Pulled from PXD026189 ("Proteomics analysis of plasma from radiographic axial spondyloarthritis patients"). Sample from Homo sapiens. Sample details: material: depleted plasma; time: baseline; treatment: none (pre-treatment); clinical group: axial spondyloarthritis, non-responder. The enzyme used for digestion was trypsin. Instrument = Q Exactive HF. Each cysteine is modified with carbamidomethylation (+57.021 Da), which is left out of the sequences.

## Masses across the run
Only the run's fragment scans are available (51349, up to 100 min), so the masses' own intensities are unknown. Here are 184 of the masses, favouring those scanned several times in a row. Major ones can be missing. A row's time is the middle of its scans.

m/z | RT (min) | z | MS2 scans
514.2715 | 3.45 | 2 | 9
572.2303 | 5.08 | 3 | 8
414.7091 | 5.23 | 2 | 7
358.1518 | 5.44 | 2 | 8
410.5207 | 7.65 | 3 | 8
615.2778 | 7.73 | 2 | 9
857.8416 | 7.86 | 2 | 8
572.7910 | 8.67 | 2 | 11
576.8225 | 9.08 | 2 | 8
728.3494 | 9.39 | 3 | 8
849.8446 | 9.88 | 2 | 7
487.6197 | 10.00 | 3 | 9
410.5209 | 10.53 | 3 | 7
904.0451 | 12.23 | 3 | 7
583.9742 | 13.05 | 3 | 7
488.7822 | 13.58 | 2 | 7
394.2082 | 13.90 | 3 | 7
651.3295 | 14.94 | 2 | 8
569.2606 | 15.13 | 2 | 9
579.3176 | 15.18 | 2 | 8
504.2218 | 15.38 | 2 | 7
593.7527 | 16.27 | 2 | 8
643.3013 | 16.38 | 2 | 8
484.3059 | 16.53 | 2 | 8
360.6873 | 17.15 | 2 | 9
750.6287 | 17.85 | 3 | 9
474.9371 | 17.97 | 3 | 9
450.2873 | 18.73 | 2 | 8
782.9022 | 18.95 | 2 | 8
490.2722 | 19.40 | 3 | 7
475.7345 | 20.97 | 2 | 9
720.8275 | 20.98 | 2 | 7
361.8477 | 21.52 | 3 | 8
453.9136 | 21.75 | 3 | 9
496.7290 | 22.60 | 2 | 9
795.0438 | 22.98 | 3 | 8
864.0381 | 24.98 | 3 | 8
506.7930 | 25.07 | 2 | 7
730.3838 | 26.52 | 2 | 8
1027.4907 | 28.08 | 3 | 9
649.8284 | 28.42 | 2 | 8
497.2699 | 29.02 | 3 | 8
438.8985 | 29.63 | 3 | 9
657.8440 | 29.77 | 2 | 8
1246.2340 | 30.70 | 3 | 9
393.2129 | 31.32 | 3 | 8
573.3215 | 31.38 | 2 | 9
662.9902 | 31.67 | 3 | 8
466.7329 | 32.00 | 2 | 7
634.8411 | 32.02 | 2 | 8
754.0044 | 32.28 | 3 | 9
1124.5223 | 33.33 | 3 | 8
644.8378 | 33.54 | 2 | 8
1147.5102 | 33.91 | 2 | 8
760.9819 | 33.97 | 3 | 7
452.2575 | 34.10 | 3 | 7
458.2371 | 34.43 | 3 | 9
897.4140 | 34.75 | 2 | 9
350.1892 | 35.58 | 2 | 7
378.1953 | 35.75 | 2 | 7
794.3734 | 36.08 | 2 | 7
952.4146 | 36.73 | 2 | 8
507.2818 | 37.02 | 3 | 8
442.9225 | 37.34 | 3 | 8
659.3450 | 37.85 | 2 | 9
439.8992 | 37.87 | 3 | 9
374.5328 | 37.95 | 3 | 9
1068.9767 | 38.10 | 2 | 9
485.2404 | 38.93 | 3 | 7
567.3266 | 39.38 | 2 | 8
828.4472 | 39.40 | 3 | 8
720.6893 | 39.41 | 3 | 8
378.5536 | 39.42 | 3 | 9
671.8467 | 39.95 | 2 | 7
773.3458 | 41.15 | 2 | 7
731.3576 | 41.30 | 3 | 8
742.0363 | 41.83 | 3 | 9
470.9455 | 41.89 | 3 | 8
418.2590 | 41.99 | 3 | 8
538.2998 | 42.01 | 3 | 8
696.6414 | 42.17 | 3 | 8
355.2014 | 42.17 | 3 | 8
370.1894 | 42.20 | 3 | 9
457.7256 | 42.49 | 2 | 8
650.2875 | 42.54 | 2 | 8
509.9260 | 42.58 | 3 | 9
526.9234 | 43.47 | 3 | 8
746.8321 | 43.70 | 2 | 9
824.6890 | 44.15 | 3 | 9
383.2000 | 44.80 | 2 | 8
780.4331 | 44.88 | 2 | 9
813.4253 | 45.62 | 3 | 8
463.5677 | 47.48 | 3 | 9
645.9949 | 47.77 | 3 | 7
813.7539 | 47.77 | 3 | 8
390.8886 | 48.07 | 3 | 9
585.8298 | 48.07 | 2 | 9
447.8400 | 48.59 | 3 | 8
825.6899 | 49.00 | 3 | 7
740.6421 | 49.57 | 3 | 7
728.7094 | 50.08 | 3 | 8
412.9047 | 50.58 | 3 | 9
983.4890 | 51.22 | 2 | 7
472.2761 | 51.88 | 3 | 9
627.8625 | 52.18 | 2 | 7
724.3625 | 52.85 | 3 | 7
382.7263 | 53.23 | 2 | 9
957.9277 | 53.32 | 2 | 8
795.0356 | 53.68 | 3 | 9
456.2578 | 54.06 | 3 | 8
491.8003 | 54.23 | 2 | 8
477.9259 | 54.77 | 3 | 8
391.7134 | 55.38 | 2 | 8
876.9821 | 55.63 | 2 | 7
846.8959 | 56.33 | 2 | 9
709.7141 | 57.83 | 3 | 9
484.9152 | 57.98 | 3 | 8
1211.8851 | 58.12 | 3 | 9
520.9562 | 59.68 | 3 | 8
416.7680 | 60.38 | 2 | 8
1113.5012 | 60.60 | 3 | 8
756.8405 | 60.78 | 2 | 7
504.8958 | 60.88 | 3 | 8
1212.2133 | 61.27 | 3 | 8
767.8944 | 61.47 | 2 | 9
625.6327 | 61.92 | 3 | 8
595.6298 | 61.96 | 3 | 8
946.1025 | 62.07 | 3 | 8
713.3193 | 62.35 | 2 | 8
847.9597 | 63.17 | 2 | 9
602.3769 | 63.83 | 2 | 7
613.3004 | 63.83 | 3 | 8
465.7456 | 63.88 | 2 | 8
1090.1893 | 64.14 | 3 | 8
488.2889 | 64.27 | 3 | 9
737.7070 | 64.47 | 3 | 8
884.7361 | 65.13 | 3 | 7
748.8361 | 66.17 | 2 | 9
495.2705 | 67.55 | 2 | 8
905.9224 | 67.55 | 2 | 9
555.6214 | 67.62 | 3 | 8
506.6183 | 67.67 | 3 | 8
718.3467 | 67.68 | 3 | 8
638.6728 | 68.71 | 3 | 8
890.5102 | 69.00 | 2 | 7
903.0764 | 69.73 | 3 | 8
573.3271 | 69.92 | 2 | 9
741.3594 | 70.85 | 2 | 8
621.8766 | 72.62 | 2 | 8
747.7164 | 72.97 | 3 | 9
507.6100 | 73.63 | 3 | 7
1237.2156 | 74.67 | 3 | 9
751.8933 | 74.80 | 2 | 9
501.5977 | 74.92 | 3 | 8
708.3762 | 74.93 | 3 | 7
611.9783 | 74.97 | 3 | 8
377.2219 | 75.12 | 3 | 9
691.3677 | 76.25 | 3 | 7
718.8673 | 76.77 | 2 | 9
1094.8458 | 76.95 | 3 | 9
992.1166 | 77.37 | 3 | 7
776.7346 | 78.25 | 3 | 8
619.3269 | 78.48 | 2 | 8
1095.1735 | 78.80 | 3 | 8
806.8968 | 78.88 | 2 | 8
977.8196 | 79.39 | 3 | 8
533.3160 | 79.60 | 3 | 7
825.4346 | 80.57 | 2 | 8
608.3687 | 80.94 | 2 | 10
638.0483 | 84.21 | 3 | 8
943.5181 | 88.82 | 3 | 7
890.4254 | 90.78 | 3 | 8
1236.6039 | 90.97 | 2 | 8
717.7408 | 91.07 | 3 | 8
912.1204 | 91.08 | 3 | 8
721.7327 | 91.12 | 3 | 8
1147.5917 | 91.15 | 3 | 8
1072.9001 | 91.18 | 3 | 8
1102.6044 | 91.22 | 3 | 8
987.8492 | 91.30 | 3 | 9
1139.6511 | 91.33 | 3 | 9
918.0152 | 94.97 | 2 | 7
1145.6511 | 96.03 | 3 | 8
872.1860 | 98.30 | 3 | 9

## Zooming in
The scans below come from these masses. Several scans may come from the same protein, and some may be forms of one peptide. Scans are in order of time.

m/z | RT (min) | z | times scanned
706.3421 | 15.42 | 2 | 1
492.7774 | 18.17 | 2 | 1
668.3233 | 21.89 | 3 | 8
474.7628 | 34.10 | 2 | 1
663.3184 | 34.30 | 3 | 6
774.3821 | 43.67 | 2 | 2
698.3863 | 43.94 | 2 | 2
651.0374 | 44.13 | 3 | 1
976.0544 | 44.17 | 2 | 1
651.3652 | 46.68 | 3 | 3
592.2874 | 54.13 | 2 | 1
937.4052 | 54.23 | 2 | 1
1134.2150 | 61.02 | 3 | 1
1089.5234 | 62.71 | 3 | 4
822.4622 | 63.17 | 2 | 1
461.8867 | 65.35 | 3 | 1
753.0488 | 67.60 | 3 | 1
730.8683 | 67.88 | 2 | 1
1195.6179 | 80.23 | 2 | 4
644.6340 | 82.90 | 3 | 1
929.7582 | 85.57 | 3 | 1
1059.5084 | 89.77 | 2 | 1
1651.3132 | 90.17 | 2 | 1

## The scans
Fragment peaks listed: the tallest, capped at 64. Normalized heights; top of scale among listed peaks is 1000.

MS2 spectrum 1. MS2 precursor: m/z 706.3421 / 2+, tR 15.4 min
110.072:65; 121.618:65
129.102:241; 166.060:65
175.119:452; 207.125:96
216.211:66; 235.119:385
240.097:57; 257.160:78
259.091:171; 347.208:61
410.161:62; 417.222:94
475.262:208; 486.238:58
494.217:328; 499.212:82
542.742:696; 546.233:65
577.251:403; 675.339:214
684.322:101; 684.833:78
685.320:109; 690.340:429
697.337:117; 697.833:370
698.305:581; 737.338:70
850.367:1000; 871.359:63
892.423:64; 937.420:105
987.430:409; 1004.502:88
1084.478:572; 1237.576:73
Fragment ions: 175.119 = y1+ +R, 347.208 = y3+ +AT, 475.262 = y4+ +Q, 675.339 = y6+ +AE, 1004.502 = y9+ +LSE, 257.160 = b2+ +KQ, 737.338 = b6+, 937.420 = b8+ +AE, 1237.576 = b11+ +QAT, 697.337 = parent-H2O++, 697.833 = parent-NH3++
Leading candidate: KQELSEAEQATR and a sodium ion in place of a proton (+21.982 Da), position not fixed by the fragments
Estimated confidence: fairly high
Protein: Complement C3 (C3, P01024)

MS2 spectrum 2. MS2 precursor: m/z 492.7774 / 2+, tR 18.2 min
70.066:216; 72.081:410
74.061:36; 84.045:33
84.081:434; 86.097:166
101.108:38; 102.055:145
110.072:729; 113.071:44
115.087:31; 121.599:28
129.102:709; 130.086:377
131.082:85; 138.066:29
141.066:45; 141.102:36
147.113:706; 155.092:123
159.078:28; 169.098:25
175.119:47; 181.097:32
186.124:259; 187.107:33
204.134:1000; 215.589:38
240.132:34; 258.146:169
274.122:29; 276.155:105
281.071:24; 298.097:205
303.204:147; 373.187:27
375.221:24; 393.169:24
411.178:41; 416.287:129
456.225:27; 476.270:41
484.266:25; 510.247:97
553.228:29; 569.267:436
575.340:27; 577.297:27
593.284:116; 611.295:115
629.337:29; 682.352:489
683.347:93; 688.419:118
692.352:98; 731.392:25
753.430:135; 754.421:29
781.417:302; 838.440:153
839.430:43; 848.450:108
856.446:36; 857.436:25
Fragment ions: 147.113 = y1+ +K, 204.134 = y2+ +G, 303.204 = y3+ +V, 416.287 = y4+ +L, 731.392 = y7+ +AED, 569.267 = b5+, 682.352 = b6+ +L, 781.417 = b7+ +V, 838.440 = b8+ +G, 129.102 = y1-H2O+, 130.086 = y1-NH3+, 186.124 = y2-H2O+, 187.107 = y2-NH3+, 753.430 = a7+, 484.266 = parent-NH3++, 70.066 = immonium P, 72.081 = immonium V, 84.045 = immonium E-H2O, 84.081 = immonium K-NH3, 86.097 = immonium L/I, 101.108 = immonium K, 102.055 = immonium E
Leading candidate: PRAEDLVGK
Estimated confidence: high
Protein: Complement C3 (C3, P01024)

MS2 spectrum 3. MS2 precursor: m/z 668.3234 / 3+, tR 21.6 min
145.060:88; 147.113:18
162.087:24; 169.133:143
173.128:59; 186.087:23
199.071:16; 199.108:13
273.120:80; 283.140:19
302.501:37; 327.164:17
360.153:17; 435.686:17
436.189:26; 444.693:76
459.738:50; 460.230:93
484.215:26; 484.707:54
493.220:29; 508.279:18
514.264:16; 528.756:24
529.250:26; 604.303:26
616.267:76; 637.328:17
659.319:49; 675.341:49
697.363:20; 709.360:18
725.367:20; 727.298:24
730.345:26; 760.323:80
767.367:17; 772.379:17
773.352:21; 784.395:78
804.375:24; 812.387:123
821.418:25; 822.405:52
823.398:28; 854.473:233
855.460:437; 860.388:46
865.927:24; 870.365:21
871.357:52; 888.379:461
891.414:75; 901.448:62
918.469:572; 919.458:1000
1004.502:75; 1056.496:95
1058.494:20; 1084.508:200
Fragment ions: 147.113 = y1+ +K, 508.279 = y4+ +M(ox)TL, 637.328 = y5+ +Q(deam), 822.405 = y7+ +GQ, 919.458 = y8+ +P, 460.230 = y8++, 865.927 = y15++, 145.060 = b2+ +SG, 273.120 = b3+ +Q, 360.153 = b4+ +S, 760.323 = b7+ +EDR, 888.379 = b8+ +Q, 444.693 = b8++, 493.220 = b9++ +P, 1084.508 = b10+ +V, 855.460 = y8-CH4SO+, 901.448 = y8-H2O+, 870.365 = b8-H2O+, 871.357 = b8-NH3+, 435.686 = b8-H2O++, 436.189 = b8-NH3++, 484.215 = b9-H2O++, 484.707 = b9-NH3++, 860.388 = a8+, 186.087 = internal GQ, 283.140 = internal PGQ
Leading candidate: SGQSEDRQPVPGQQ(deam)M(ox)TLK
Estimated confidence: medium
Also possible: SGQSEDRQPVPGQ(deam)QM(ox)TLK - very low
Protein: Complement C3 (C3, P01024)

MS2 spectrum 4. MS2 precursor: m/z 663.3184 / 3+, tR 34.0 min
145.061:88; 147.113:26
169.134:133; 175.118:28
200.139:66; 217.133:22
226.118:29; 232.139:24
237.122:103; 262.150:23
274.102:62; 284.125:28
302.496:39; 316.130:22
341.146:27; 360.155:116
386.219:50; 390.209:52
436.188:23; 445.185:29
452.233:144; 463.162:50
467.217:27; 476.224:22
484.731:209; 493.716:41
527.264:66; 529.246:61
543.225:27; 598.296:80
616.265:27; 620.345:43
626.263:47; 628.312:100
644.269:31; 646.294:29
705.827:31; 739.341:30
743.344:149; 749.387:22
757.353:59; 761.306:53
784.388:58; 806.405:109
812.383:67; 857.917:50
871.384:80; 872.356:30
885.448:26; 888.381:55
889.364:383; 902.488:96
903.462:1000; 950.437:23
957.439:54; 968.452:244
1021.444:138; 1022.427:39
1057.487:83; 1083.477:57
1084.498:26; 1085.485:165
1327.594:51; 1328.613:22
Fragment ions: 147.113 = y1+ +K, 620.345 = y5+, 749.387 = y6+ +Q(deam), 806.405 = y7+ +G, 903.462 = y8+ +P, 452.233 = y8++, 857.917 = y15++, 145.061 = b2+ +SG, 274.102 = b3+ +Q(deam), 761.306 = b7+, 889.364 = b8+ +Q, 445.185 = b8++, 493.716 = b9++ +P, 1085.485 = b10+ +V, 885.448 = y8-H2O+, 1057.487 = a10+, 226.118 = internal QP, 284.125 = internal PGQ(deam), 543.225 = internal PGQ(deam)QM, 644.269 = internal PGQ(deam)QMT
Leading candidate: SGQ(deam)SEDRQPVPGQ(deam)QMTLK
Estimated confidence: fairly high
Protein: Complement C3 (C3, P01024)

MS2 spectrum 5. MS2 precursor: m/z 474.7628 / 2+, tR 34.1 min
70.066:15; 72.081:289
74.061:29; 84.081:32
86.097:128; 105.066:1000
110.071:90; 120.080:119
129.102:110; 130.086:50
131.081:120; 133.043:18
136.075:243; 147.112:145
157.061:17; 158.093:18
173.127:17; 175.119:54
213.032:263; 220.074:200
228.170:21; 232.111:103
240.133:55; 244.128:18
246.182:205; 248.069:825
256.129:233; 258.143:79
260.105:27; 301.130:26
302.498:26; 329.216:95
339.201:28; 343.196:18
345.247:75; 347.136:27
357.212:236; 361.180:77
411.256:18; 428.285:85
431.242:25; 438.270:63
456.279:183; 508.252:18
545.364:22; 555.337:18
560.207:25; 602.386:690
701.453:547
Fragment ions: 147.112 = y1+ +K, 246.182 = y2+ +V, 345.247 = y3+ +V, 545.364 = y5+ +SL, 602.386 = y6+ +G, 701.453 = y7+ +V, 431.242 = y8++ +C, 248.069 = b2+ +SC, 347.136 = b3+ +V, 129.102 = y1-H2O+, 130.086 = y1-NH3+, 228.170 = y2-H2O+, 220.074 = a2+, 232.111 = internal CV-CO, 240.133 = internal GSL-H2O, 244.128 = internal VGS, 258.143 = internal GSL, 260.105 = internal CV, 357.212 = internal VGSL, 72.081 = immonium V, 84.081 = immonium K-NH3, 86.097 = immonium L/I, 133.043 = immonium C(cam)
Leading candidate: SCVGSLVVK
Estimated confidence: high
Protein: Complement C3 (C3, P01024)

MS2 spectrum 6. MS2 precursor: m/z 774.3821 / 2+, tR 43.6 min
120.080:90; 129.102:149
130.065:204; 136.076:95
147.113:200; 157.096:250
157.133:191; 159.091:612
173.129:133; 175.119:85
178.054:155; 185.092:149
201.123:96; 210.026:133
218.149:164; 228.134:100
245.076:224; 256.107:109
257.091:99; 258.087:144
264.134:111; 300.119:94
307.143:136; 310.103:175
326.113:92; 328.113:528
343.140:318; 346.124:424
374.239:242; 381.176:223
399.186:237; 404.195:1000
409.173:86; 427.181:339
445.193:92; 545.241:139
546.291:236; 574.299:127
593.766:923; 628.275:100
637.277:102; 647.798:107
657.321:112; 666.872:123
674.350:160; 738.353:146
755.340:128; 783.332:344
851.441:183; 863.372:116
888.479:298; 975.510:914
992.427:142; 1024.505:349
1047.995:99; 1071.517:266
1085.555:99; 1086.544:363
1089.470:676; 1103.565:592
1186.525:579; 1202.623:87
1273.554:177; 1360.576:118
Fragment ions: 147.113 = y1+ +K, 218.149 = y2+ +A, 374.239 = y4+ +GV, 546.291 = y6+ +GD, 674.350 = y7+ +Q, 888.479 = y9+ +LT, 975.510 = y10+ +S, 1103.565 = y11+ +Q, 1202.623 = y12+ +V, 245.076 = b2+ +ED, 346.124 = b3+ +T, 445.193 = b4+ +V, 129.102 = y1-H2O+, 201.123 = y2-NH3+, 657.321 = y7-NH3+, 1085.555 = y11-H2O+, 1086.544 = y11-NH3+, 328.113 = b3-H2O+, 427.181 = b4-H2O+, 228.134 = internal GVA
Leading candidate: EDTVQSLTQGDGVAK
Estimated confidence: high
Protein: Complement C3 (C3, P01024)

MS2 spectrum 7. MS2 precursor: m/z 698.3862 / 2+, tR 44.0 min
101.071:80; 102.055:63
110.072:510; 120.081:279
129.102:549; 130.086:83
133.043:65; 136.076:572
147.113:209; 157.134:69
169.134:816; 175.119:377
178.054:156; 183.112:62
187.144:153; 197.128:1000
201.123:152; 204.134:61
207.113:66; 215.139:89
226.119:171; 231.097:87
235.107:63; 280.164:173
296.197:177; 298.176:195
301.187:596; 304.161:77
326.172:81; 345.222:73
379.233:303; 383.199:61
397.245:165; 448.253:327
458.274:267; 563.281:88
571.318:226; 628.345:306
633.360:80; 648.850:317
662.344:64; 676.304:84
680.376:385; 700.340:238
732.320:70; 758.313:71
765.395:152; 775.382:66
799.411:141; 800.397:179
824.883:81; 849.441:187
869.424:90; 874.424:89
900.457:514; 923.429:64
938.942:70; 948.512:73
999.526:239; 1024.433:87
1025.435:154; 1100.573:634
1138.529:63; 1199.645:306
Fragment ions: 147.113 = y1+ +K, 204.134 = y2+ +G, 301.187 = y3+ +P, 448.253 = y4+ +F, 563.281 = y5+ +D, 700.340 = y6+ +H, 799.411 = y7+ +V, 900.457 = y8+ +T, 999.526 = y9+ +V, 1100.573 = y10+ +T, 1199.645 = y11+ +V, 648.850 = y12++ +P, 197.128 = b2+ +VP, 296.197 = b3+ +V, 397.245 = b4+ +T, 948.512 = b9+, 129.102 = y1-H2O+, 130.086 = y1-NH3+, 379.233 = b4-H2O+, 169.134 = a2+, 183.112 = internal VT-H2O, 201.123 = internal VT, 280.164 = internal PVT-H2O, 298.176 = internal PVT, 110.072 = immonium H, 120.081 = immonium F
Leading candidate: VPVTVTVHDFPGK
Estimated confidence: high
Protein: Complement C3 (C3, P01024)

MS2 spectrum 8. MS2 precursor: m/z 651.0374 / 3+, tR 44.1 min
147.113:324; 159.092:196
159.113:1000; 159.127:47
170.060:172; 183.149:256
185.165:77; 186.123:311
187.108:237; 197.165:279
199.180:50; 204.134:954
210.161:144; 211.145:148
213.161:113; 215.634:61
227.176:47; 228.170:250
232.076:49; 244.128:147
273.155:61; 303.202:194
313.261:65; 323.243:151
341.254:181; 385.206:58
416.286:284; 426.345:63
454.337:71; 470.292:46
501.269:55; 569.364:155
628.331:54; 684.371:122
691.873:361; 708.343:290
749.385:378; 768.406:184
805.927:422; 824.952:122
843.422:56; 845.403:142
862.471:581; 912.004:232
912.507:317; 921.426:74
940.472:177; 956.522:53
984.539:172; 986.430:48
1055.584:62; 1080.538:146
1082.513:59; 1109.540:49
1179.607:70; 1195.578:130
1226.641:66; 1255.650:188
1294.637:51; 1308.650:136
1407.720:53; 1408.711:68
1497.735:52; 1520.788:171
Against scan 2, this peptide measures about 966.55 Da heavier. Recurring here: scan 2's y1+, y2+, y3+ and y4+.
Fragment ions: 147.113 = y1+ +K, 204.134 = y2+ +G, 303.202 = y3+ +V, 416.286 = y4+ +L, 984.539 = y9+, 1226.641 = y11+ +QN, 691.873 = y13++ +GV, 749.385 = y14++ +D, 805.927 = y15++ +L, 862.471 = y16++ +L, 912.004 = y17++ +V, 228.170 = b2+ +KV, 341.254 = b3+ +L, 454.337 = b4+ +L, 569.364 = b5+ +D, 768.406 = b14++, 824.952 = b15++ +L, 186.123 = y2-H2O+, 187.108 = y2-NH3+, 210.161 = b2-H2O+, 211.145 = b2-NH3+, 323.243 = b3-H2O+, 313.261 = a3+, 426.345 = a4+, 185.165 = internal VL-CO, 199.180 = internal LL-CO, 213.161 = internal VL, 227.176 = internal LL, 385.206 = internal LDGV, 912.507 = y17++ isotope
Leading candidate: KVLLDGVQNPRAEDLVGK
Estimated confidence: high
Protein: Complement C3 (C3, P01024)

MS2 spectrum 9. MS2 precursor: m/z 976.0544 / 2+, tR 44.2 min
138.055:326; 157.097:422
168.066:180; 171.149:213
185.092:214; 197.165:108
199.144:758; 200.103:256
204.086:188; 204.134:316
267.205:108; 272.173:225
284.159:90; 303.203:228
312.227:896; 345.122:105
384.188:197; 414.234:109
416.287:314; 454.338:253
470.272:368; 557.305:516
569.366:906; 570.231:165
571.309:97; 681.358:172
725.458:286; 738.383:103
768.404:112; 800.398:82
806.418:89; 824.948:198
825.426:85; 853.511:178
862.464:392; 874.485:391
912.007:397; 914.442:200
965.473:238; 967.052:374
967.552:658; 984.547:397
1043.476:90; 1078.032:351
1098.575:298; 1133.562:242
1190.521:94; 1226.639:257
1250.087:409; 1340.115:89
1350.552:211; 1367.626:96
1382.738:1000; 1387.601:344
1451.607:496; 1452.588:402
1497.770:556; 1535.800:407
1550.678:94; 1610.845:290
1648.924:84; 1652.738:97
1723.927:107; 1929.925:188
Same neutral mass as scan 8, in a different charge state and at about the same time. The peaks in common include that scan's b15++, y2+, y3+, y4+, y9+, y11+, y16++ and y17++.
Fragment ions: 204.134 = y2+ +GK, 303.203 = y3+ +V, 416.287 = y4+ +L, 984.547 = y9+, 1098.575 = y10+ +N, 1226.639 = y11+ +Q, 1382.738 = y13+ +GV, 1497.770 = y14+ +D, 1610.845 = y15+ +L, 1723.927 = y16+ +L, 862.464 = y16++, 912.007 = y17++ +V, 454.338 = b4+, 569.366 = b5+ +D, 725.458 = b7+ +GV, 853.511 = b8+ +Q, 967.552 = b9+ +N, 1535.800 = b14+, 768.404 = b14++, 1648.924 = b15+ +L, 824.948 = b15++, 874.485 = b16++ +V, 967.052 = parent-H2O++, 157.097 = internal GV
Leading candidate: KVLLDGVQNPRAEDLVGK
Estimated confidence: high
Protein: Complement C3 (C3, P01024)
Apparently also in the isolation window: AQTTVTCM(ox)ENGWSPTPR, charge 2, m/z 976.44; its peaks: 200.103 = b2+, 272.173 = y2+, 470.272 = y4+, 557.305 = y5+, 800.398 = y7+, 914.442 = y8+, 1190.521 = y10+, 1350.552 = y11+, 1451.607 = y12+, 1550.678 = y13+

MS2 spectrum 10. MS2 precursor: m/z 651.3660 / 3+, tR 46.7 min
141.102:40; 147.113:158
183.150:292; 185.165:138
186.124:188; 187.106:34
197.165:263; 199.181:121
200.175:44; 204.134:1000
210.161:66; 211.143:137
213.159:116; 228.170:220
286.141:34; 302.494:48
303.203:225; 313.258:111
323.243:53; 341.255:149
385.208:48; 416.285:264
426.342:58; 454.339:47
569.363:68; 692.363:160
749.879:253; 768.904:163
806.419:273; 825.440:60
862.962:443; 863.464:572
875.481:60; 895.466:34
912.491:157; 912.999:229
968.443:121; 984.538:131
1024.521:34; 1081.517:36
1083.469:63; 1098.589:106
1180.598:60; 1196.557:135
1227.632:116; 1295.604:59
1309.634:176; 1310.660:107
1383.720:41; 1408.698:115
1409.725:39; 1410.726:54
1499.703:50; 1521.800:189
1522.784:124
Against scan 9, the neutral mass is about 0.98 Da heavier. The peaks in common include that scan's b4+, b5+, y2+, y3+, y4+, y9+ and y10+. Moved by the same mass, divided by the ion's charge: that scan's b14++ to 768.904, b15++ to 825.440, y11+ to 1227.632, y13+ to 1383.720, y16++ to 862.962.
Fragment ions: 147.113 = y1+ +K, 204.134 = y2+ +G, 303.203 = y3+ +V, 416.285 = y4+ +L, 984.538 = y9+, 1098.589 = y10+ +N, 1227.632 = y11+ +Q(deam), 1383.720 = y13+ +GV, 692.363 = y13++, 749.879 = y14++ +D, 806.419 = y15++ +L, 862.962 = y16++ +L, 912.491 = y17++ +V, 228.170 = b2+ +KV, 341.255 = b3+ +L, 454.339 = b4+ +L, 569.363 = b5+ +D, 768.904 = b14++, 825.440 = b15++ +L, 186.124 = y2-H2O+, 187.106 = y2-NH3+, 210.161 = b2-H2O+, 211.143 = b2-NH3+, 323.243 = b3-H2O+, 200.175 = a2+, 313.258 = a3+, 426.342 = a4+, 185.165 = internal VL-CO, 213.159 = internal VL, 286.141 = internal LDG, 385.208 = internal LDGV, 863.464 = y16++ isotope, 912.999 = y17++ isotope
Leading candidate: KVLLDGVQ(deam)NPRAEDLVGK
Estimated confidence: high
Protein: Complement C3 (C3, P01024)

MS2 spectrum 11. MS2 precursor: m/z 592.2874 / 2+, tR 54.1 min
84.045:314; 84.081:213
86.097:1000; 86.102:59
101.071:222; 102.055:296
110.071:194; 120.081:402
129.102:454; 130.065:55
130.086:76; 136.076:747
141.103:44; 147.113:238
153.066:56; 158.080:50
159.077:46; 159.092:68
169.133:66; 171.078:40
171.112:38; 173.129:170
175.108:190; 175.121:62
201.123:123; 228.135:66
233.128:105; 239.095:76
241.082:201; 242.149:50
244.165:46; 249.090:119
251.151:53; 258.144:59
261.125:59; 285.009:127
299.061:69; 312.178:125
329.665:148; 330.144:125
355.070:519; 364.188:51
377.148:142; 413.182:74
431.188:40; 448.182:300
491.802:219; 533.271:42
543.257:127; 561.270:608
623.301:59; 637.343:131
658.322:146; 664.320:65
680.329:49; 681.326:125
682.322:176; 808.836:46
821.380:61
Fragment ions: 175.108 = y2+ +VG, 623.301 = y6+, 249.090 = b2+ +TM(ox), 377.148 = b3+ +Q, 448.182 = b4+ +A, 561.270 = b5+ +L, 658.322 = b6+ +P, 821.380 = b7+ +Y, 258.144 = y3-H2O+, 543.257 = b5-H2O+, 533.271 = a5+, 84.045 = immonium Q-NH3, 86.097 = immonium L/I, 101.071 = immonium Q, 136.076 = immonium Y
Leading candidate: TM(ox)QALPYSTVG
Estimated confidence: high
Protein: Complement C3 (C3, P01024)

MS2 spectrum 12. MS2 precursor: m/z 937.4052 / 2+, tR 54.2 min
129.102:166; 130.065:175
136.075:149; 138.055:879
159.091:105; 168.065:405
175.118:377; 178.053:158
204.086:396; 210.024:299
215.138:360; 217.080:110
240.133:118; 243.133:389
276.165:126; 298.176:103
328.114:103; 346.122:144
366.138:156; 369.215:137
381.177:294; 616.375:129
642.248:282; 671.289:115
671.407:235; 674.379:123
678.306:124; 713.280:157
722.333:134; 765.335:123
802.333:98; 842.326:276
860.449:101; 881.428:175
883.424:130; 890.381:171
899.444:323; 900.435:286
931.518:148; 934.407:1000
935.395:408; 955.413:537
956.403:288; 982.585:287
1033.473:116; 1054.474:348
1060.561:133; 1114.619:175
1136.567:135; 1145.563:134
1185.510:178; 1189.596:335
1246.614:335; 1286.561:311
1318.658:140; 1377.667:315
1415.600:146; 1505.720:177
Fragment ions: 642.248 = y6+, 713.280 = y7+ +A, 842.326 = y8+ +E, 955.413 = y9+ +L, 1054.474 = y10+ +V, 1185.510 = y11+ +M, 1286.561 = y12+ +T, 1415.600 = y13+ +E, 243.133 = b2+ +LE, 671.289 = b6-H2O+, 802.333 = b7-H2O+, 215.138 = a2+, 328.114 = internal ESE-H2O, 346.122 = internal ESE
Leading candidate: LESEETMVLEAHDAQGD
Estimated confidence: high
Protein: Complement C3 (C3, P01024)

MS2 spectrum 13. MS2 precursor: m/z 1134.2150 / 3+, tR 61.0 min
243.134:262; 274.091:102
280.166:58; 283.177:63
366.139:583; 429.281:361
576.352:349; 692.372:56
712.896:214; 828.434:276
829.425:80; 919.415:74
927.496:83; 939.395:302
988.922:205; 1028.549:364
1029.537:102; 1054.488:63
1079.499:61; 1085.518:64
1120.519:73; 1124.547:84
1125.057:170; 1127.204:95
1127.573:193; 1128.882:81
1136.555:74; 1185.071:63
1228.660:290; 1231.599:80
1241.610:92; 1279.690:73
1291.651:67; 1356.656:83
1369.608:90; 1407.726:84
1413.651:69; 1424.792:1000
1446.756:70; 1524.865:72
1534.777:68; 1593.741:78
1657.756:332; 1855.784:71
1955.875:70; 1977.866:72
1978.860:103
Fragment ions: 429.281 = y4+, 576.352 = y5+ +F, 828.434 = y7+ +HD, 927.496 = y8+ +V, 1028.549 = y9+ +T, 1228.660 = y11+ +TV, 1424.792 = y13+ +PV, 712.896 = y13++, 1185.071 = y22++, 1241.610 = y23++ +L, 1356.656 = y25++ +MV, 243.134 = b2+ +LE, 919.415 = b8+, 1369.608 = b12+, 939.395 = b17++, 988.922 = b18++ +V, 280.166 = y5-NH3++, 283.177 = internal PGK
Leading candidate: LESEETMVLEAHDAQGDVPVTVTVHDFPGKK with a sodium ion in place of a proton (+21.982 Da); the site is not settled
Estimated confidence: low
Protein: Complement C3 (C3, P01024), if the peptide is right

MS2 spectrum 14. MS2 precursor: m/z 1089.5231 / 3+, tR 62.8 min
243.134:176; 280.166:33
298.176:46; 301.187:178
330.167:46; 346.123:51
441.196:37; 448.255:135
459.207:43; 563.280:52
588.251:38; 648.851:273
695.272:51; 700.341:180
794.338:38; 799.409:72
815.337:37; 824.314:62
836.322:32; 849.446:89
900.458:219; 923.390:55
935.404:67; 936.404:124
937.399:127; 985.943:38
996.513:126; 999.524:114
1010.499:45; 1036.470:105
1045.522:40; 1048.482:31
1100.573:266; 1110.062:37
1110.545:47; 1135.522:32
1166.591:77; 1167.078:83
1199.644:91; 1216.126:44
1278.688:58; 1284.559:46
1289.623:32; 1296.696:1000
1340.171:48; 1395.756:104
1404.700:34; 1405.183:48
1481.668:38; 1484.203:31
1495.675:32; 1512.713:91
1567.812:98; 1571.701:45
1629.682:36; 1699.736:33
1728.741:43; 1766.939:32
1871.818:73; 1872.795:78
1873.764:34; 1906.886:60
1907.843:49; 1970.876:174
Compared with scan 7, the neutral mass is about 1870.79 Da heavier. Shared peaks include that scan's y5+, y6+, y7+, y8+, y9+, y10+, y11+ and y12++.
Fragment ions: 301.187 = y3+ +PGK, 448.255 = y4+ +F, 563.280 = y5+ +D, 700.341 = y6+ +H, 799.409 = y7+ +V, 900.458 = y8+ +T, 999.524 = y9+ +V, 1100.573 = y10+ +T, 1199.644 = y11+ +V, 1296.696 = y12+ +P, 648.851 = y12++, 1395.756 = y13+ +V, 1567.812 = y15+ +GD, 1766.939 = y17+ +AQ, 1045.522 = y20++ +AHD, 1110.062 = y21++ +E, 1166.591 = y22++ +L, 1216.126 = y23++ +V, 1289.623 = y24++ +M(ox), 1340.171 = y25++ +T, 1404.700 = y26++ +E, 1512.713 = y28++ +SE, 243.134 = b2+ +LE, 330.167 = b3+ +S, 459.207 = b4+ +E, 588.251 = b5+ +E, 836.322 = b7+ +TM(ox), 935.404 = b8+ +V, 1048.482 = b9+ +L, 1571.701 = b14+, 1699.736 = b15+ +Q, 1871.818 = b17+ +GD, 936.404 = b17++, 1970.876 = b18+ +V, 985.943 = b18++, 1278.688 = y12-H2O+, 441.196 = b4-H2O+, 280.166 = internal PVT-H2O, 298.176 = internal PVT, 346.123 = internal ESE
Leading candidate: LESEETM(ox)VLEAHDAQGDVPVTVTVHDFPGK
Estimated confidence: high
Protein: Complement C3 (C3, P01024)

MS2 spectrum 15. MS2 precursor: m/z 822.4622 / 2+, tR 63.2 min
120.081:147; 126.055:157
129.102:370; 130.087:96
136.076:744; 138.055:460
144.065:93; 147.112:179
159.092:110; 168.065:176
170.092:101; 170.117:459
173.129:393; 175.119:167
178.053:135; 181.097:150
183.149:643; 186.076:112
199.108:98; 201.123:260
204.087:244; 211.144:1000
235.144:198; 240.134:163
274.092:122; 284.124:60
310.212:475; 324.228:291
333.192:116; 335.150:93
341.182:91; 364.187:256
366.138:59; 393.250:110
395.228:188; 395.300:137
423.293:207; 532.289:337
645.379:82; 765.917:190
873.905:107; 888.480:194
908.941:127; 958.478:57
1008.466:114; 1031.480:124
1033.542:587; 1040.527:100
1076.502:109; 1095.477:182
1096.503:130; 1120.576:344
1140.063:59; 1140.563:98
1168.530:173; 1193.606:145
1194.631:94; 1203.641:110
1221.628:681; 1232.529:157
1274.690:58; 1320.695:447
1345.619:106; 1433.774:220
Fragment ions: 147.112 = y1+ +K, 395.228 = y3+ +FT, 532.289 = y4+ +H, 1033.542 = y8+, 1120.576 = y9+ +S, 1221.628 = y10+ +T, 1320.695 = y11+ +V, 1433.774 = y12+ +I, 765.917 = y13++ +P, 211.144 = b2+ +IP, 324.228 = b3+ +I, 423.293 = b4+ +V, 129.102 = y1-H2O+, 130.087 = y1-NH3+, 183.149 = a2+, 395.300 = a4+, 173.129 = internal VT-CO, 201.123 = internal VT, 310.212 = internal PIV, 120.081 = immonium F, 136.076 = immonium Y
Leading candidate: IPIVTSPYQIHFTK
Estimated confidence: high
Protein: Complement C3 (C3, P01024)

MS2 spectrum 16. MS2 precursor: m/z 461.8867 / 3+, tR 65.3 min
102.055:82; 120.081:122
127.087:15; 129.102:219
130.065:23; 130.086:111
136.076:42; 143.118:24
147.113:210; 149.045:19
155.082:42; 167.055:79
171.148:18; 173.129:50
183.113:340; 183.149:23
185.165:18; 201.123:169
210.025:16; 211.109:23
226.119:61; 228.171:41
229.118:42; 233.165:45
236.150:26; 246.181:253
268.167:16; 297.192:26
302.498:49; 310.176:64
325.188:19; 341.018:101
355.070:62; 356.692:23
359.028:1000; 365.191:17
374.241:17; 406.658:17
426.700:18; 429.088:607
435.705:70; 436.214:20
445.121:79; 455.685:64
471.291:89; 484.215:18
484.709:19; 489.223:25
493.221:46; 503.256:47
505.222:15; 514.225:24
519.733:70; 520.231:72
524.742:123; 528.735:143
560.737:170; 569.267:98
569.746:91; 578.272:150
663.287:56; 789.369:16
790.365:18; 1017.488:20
Fragment ions: 147.113 = y1+ +K, 246.181 = y2+ +V, 435.705 = y7++, 493.221 = y8++ +D, 528.735 = y9++ +A, 578.272 = y10++ +V, 229.118 = b2+ +EV, 129.102 = y1-H2O+, 130.086 = y1-NH3+, 228.171 = y2-H2O+, 426.700 = y7-H2O++, 484.215 = y8-H2O++, 484.709 = y8-NH3++, 519.733 = y9-H2O++, 569.267 = y10-H2O++, 211.109 = b2-H2O+, 310.176 = b3-H2O+, 102.055 = a1+, 201.123 = a2+, 520.231 = y9-H2O++ isotope
Leading candidate: EVVADSVWVDVK + a calcium ion in place of two protons (+37.947 Da) (site open)
Estimated confidence: fairly high
Protein: Complement C3 (C3, P01024)

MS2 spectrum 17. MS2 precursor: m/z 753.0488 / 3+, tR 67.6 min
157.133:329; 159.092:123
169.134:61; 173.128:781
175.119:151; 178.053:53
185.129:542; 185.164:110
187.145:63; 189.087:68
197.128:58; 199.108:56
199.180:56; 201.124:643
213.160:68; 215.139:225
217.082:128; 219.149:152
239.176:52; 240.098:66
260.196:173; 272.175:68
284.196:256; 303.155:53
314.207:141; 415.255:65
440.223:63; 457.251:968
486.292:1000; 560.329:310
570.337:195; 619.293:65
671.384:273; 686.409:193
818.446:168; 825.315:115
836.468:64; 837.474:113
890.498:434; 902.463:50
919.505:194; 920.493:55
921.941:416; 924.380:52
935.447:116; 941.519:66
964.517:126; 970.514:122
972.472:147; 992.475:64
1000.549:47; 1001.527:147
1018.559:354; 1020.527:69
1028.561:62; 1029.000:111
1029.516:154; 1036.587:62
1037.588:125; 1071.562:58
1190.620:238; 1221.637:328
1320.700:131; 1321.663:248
Fragment ions: 175.119 = y1+ +R, 457.251 = y4+ +PAN, 570.337 = y5+ +I, 671.384 = y6+ +T, 818.446 = y7+ +F, 919.505 = y8+ +T, 1018.559 = y9+ +V, 1190.620 = y11+ +GN(deam), 1321.663 = y12+ +M, 921.941 = y17++, 972.472 = y18++ +T, 1029.000 = y19++ +L, 201.124 = b2+ +TV, 314.207 = b3+ +L, 415.255 = b4+ +T, 440.223 = y4-NH3+, 902.463 = y8-NH3+, 1000.549 = y9-H2O+, 1001.527 = y9-NH3+, 173.128 = a2+, 185.164 = internal VL-CO, 187.145 = internal LT-CO, 189.087 = internal TN(deam)-CO, 197.128 = internal LT-H2O, 199.108 = internal TP, 213.160 = internal VL, 215.139 = internal LT, 217.082 = internal TN(deam)
Leading candidate: TVLTPATN(deam)HMGN(deam)VTFTIPANR
Estimated confidence: fairly high
Protein: Complement C3 (C3, P01024)

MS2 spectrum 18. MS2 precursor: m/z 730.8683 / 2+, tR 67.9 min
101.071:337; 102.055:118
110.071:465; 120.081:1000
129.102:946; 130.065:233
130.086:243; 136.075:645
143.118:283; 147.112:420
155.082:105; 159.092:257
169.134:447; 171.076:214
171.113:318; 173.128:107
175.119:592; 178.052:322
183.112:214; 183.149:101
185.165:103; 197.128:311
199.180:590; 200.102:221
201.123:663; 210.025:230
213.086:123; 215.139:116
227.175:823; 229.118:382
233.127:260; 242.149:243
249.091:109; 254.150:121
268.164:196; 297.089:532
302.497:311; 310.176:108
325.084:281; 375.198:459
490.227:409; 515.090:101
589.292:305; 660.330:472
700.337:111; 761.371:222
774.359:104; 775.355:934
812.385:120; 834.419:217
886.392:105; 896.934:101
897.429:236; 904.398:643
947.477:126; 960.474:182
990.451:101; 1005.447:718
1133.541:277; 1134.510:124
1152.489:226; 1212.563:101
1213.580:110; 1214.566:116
Fragment ions: 761.371 = y6+, 947.477 = y8+ +SV, 1133.541 = y10+ +AD, 229.118 = b2+ +EV, 700.337 = b7+, 310.176 = b3-H2O+, 102.055 = a1+, 201.123 = a2+, 159.092 = immonium W
Leading candidate: EVVADSVWVDVKD
Estimated confidence: low
Protein: Complement C3 (C3, P01024), if the peptide is right

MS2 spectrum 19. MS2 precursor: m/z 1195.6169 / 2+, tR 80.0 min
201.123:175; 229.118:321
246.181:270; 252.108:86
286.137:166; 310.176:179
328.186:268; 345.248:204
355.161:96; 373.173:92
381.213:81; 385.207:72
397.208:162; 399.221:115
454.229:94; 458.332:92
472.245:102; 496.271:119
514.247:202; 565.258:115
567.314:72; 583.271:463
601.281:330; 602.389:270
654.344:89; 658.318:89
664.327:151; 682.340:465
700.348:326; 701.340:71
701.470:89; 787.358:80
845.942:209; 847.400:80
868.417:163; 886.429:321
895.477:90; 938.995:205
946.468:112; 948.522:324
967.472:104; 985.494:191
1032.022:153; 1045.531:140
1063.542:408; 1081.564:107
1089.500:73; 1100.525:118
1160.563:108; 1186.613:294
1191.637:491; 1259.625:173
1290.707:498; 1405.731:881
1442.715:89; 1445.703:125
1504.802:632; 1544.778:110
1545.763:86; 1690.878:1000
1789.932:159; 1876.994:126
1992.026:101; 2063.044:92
Relative to scan 5, the neutral mass is about 1441.71 Da heavier. Shared peaks include scan 5's y2+, y3+ and y6+.
Fragment ions: 246.181 = y2+ +VK, 345.248 = y3+ +V, 458.332 = y4+ +L, 602.389 = y6+ +GS, 948.522 = y9+ +SCV, 1063.542 = y10+ +D, 1191.637 = y11+ +K, 1290.707 = y12+ +V, 1405.731 = y13+ +D, 1504.802 = y14+ +V, 1690.878 = y15+ +W, 845.942 = y15++, 1789.932 = y16+ +V, 895.477 = y16++, 1876.994 = y17+ +S, 938.995 = y17++, 2063.044 = y19+ +AD, 1032.022 = y19++, 1081.564 = y20++ +V, 229.118 = b2+ +EV, 328.186 = b3+ +V, 399.221 = b4+ +A, 514.247 = b5+ +D, 601.281 = b6+ +S, 700.348 = b7+ +V, 886.429 = b8+ +W, 985.494 = b9+ +V, 1100.525 = b10+ +D, 1442.715 = b13+ +VKD, 1045.531 = y10-H2O+, 310.176 = b3-H2O+, 381.213 = b4-H2O+, 583.271 = b6-H2O+, 682.340 = b7-H2O+, 868.417 = b8-H2O+, 201.123 = a2+, 1186.613 = parent-H2O++, 286.137 = internal VAD, 373.173 = internal VADS, 385.207 = internal VVAD
Leading candidate: EVVADSVWVDVKDSCVGSLVVK
Estimated confidence: high
Protein: Complement C3 (C3, P01024)

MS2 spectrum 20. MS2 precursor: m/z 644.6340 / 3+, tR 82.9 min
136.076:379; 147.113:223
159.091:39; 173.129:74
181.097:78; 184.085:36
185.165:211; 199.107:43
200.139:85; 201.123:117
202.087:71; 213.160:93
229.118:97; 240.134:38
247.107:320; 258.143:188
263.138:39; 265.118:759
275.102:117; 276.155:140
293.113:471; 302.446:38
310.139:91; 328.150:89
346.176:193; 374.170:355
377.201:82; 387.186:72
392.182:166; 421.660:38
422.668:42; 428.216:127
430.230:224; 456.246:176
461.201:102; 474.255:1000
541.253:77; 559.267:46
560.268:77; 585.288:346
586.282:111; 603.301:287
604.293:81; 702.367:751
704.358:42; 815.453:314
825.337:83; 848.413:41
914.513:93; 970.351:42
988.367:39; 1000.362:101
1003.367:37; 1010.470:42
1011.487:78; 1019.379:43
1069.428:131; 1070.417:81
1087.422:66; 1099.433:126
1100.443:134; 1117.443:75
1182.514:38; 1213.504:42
Fragment ions: 147.113 = y1+ +K, 276.155 = y2+ +E, 377.201 = y3+ +T, 474.255 = y4+ +P, 603.301 = y5+ +E, 702.367 = y6+ +V, 815.453 = y7+ +I, 914.513 = y8+ +V, 293.113 = b2+ +EY, 392.182 = b3+ +V, 1117.443 = b9+, 258.143 = y2-H2O+, 456.246 = y4-H2O+, 229.118 = y4-NH3++, 585.288 = y5-H2O+, 275.102 = b2-H2O+, 374.170 = b3-H2O+, 1000.362 = b8-H2O+, 1099.433 = b9-H2O+, 265.118 = a2+, 181.097 = internal PT-H2O, 185.165 = internal VL-CO, 199.107 = internal PT, 213.160 = internal VL, 263.138 = internal YV, 310.139 = internal EPT-H2O, 328.150 = internal EPT, 136.076 = immonium Y, 1100.443 = b9-H2O+ isotope
Leading candidate: EYVLPSFEVIVEPTEK + an iron(III) ion in place of three protons (+52.911 Da) (site open)
Estimated confidence: fairly high
Protein: Complement C3 (C3, P01024)

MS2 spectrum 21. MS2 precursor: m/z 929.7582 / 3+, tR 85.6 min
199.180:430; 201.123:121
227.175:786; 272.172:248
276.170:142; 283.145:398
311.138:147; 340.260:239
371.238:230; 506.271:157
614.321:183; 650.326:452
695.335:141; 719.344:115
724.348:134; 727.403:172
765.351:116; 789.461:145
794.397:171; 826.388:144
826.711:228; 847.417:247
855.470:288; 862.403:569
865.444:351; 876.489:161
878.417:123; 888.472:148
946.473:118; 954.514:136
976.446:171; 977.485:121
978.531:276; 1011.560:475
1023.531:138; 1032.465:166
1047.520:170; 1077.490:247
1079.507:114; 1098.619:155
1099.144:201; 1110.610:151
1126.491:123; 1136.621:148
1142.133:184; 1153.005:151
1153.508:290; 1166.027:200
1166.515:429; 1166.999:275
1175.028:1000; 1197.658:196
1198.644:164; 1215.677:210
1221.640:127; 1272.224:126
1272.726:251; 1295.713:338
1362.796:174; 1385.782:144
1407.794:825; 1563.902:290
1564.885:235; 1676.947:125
Fragment ions: 506.271 = y4+, 650.326 = y6+ +GS, 765.351 = y7+ +D, 862.403 = y8+ +P, 976.446 = y9+ +N, 1077.490 = y10+ +T, 1032.465 = y18++, 1126.491 = y20++ +GM, 1175.028 = y21++ +P, 311.138 = b2+ +YF, 724.348 = b6+, 1166.515 = y21-NH3++, 283.145 = a2+
Leading candidate: YFKPGMPFDLMVFVTNPDGSPAYR + a calcium ion in place of two protons (+37.947 Da) (site open)
Estimated confidence: low
Protein: Complement C3 (C3, P01024), if the peptide is right

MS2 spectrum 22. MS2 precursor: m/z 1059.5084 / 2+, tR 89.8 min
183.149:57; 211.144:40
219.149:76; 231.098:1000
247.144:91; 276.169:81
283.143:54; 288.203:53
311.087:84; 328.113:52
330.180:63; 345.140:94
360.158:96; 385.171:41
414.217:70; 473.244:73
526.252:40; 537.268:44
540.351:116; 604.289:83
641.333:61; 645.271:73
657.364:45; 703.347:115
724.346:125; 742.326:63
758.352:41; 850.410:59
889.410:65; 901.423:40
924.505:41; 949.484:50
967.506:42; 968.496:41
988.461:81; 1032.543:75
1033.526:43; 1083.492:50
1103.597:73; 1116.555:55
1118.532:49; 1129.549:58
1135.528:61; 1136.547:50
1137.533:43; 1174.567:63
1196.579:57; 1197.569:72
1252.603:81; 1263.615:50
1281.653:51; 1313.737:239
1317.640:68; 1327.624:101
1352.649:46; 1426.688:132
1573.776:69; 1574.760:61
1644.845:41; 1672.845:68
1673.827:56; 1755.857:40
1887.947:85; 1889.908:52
Fragment ions: 231.098 = y2+ +PD, 345.140 = y3+ +N, 724.346 = b6+, 1083.492 = b9+ +PFD, 1196.579 = b10+ +L, 1327.624 = b11+ +M, 1426.688 = b12+ +V, 1573.776 = b13+ +F, 1672.845 = b14+ +V, 1887.947 = b16+ +TN, 328.113 = y3-NH3+, 1755.857 = b15-H2O+, 283.143 = a2+, 360.158 = internal PFD, 414.217 = internal KPGM, 645.271 = internal PGMPFD, 703.347 = internal PFDLMV
Leading candidate: YFKPGMPFDLMVFVTNPD
Estimated confidence: high
Protein: Complement C3 (C3, P01024)

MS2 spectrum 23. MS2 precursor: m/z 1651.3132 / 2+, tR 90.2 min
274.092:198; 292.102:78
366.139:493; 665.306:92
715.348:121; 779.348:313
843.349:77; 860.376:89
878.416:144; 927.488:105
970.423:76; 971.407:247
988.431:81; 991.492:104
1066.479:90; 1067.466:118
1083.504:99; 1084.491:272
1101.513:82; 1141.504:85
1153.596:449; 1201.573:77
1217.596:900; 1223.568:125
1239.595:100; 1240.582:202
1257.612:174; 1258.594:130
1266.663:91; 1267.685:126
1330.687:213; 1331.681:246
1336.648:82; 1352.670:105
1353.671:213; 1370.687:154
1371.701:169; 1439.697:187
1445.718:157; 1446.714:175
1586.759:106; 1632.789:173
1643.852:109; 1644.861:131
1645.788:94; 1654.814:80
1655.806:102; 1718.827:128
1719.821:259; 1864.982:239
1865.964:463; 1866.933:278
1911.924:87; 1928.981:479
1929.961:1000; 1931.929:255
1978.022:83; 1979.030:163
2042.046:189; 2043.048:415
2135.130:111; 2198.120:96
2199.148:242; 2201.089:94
Fragment ions: 665.306 = y5+, 779.348 = y6+ +N, 878.416 = y7+ +V, 991.492 = y8+ +L, 1217.596 = y10+ +PE, 1330.687 = y11+ +I, 1445.718 = y12+ +D, 1718.827 = y14+ +SW, 1928.981 = y16+ +PL, 2042.046 = y17+ +L, 2198.120 = y19+ +GV, 860.376 = b8+, 988.431 = b9+ +Q, 1101.513 = b10+ +L, 1257.612 = b12+ +GV, 1370.687 = b13+ +L, 715.348 = y6-CH4SO+, 1153.596 = y10-CH4SO+, 1654.814 = y14-CH4SO+, 1911.924 = y16-NH3+, 843.349 = b8-NH3+, 970.423 = b9-H2O+, 971.407 = b9-NH3+, 1083.504 = b10-H2O+, 1084.491 = b10-NH3+, 1141.504 = b11-NH3+, 1239.595 = b12-H2O+, 1240.582 = b12-NH3+, 1352.670 = b13-H2O+, 1353.671 = b13-NH3+, 1331.681 = y11+ isotope, 1371.701 = b13+ isotope, 1446.714 = y12+ isotope, 1655.806 = y14-CH4SO+ isotope, 1719.821 = y14+ isotope, 2043.048 = y17+ isotope
Leading candidate: QDSLSSQNQLGVLPLSWDIPELVNM(ox)GQWK as its M+3 isotope
Estimated confidence: medium
Also possible: QDSLSSQNQLGVLPLSWDIPELVNMGQW(ox)K as its M+3 isotope - very low
Protein: Complement C3 (C3, P01024)

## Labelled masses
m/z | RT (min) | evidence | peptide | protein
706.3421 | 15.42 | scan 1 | KQELSEAEQATR with a sodium ion in place of a proton (+21.982 Da); the site is not settled | C3
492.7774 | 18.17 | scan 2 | PRAEDLVGK | C3
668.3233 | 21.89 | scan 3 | SGQSEDRQPVPGQQ(deam)M(ox)TLK (site uncertain) | C3
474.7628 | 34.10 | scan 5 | SCVGSLVVK | C3
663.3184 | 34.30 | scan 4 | SGQ(deam)SEDRQPVPGQ(deam)QMTLK | C3
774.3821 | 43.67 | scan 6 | EDTVQSLTQGDGVAK | C3
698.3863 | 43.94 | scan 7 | VPVTVTVHDFPGK | C3
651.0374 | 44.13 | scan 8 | KVLLDGVQNPRAEDLVGK | C3
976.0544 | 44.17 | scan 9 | KVLLDGVQNPRAEDLVGK | C3
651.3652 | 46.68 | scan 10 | KVLLDGVQ(deam)NPRAEDLVGK | C3
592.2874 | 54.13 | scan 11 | TM(ox)QALPYSTVG | C3
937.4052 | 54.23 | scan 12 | LESEETMVLEAHDAQGD | C3
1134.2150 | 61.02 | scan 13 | LESEETMVLEAHDAQGDVPVTVTVHDFPGKK plus a sodium ion in place of a proton (+21.982 Da), site not determined (only a guess) | C3, if the peptide is right
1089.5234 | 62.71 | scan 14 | LESEETM(ox)VLEAHDAQGDVPVTVTVHDFPGK | C3
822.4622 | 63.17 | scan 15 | IPIVTSPYQIHFTK | C3
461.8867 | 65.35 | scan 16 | EVVADSVWVDVK plus a calcium ion in place of two protons (+37.947 Da), site not determined | C3
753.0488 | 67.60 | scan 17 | TVLTPATN(deam)HMGN(deam)VTFTIPANR | C3
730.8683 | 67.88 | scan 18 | EVVADSVWVDVKD (only a guess) | C3, if the peptide is right
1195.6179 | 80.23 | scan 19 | EVVADSVWVDVKDSCVGSLVVK | C3
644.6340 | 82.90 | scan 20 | EYVLPSFEVIVEPTEK with an iron(III) ion in place of three protons (+52.911 Da); the site is not settled | C3
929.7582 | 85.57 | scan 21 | YFKPGMPFDLMVFVTNPDGSPAYR with a calcium ion in place of two protons (+37.947 Da) (unlocalised) (only a guess) | C3, if the peptide is right
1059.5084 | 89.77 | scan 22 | YFKPGMPFDLMVFVTNPD | C3
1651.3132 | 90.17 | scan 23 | QDSLSSQNQLGVLPLSWDIPELVNM(ox)GQWK as its M+3 isotope (site uncertain) | C3

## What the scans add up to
- Scans 1, 2, 3, 4, 5, 6, 7, 8, 9, 10, 11, 12, 14, 15, 16, 17, 19, 20, 22 and 23: 17 peptides of Complement C3 (C3, P01024). These scans cover residues 36-65, 74-94, 177-205, 226-241, 305-322, 346-359, 363-380, 394-408, 428-450 and 545-584 of its 1663 residues. Scans 13, 18 and 21 may belong here too.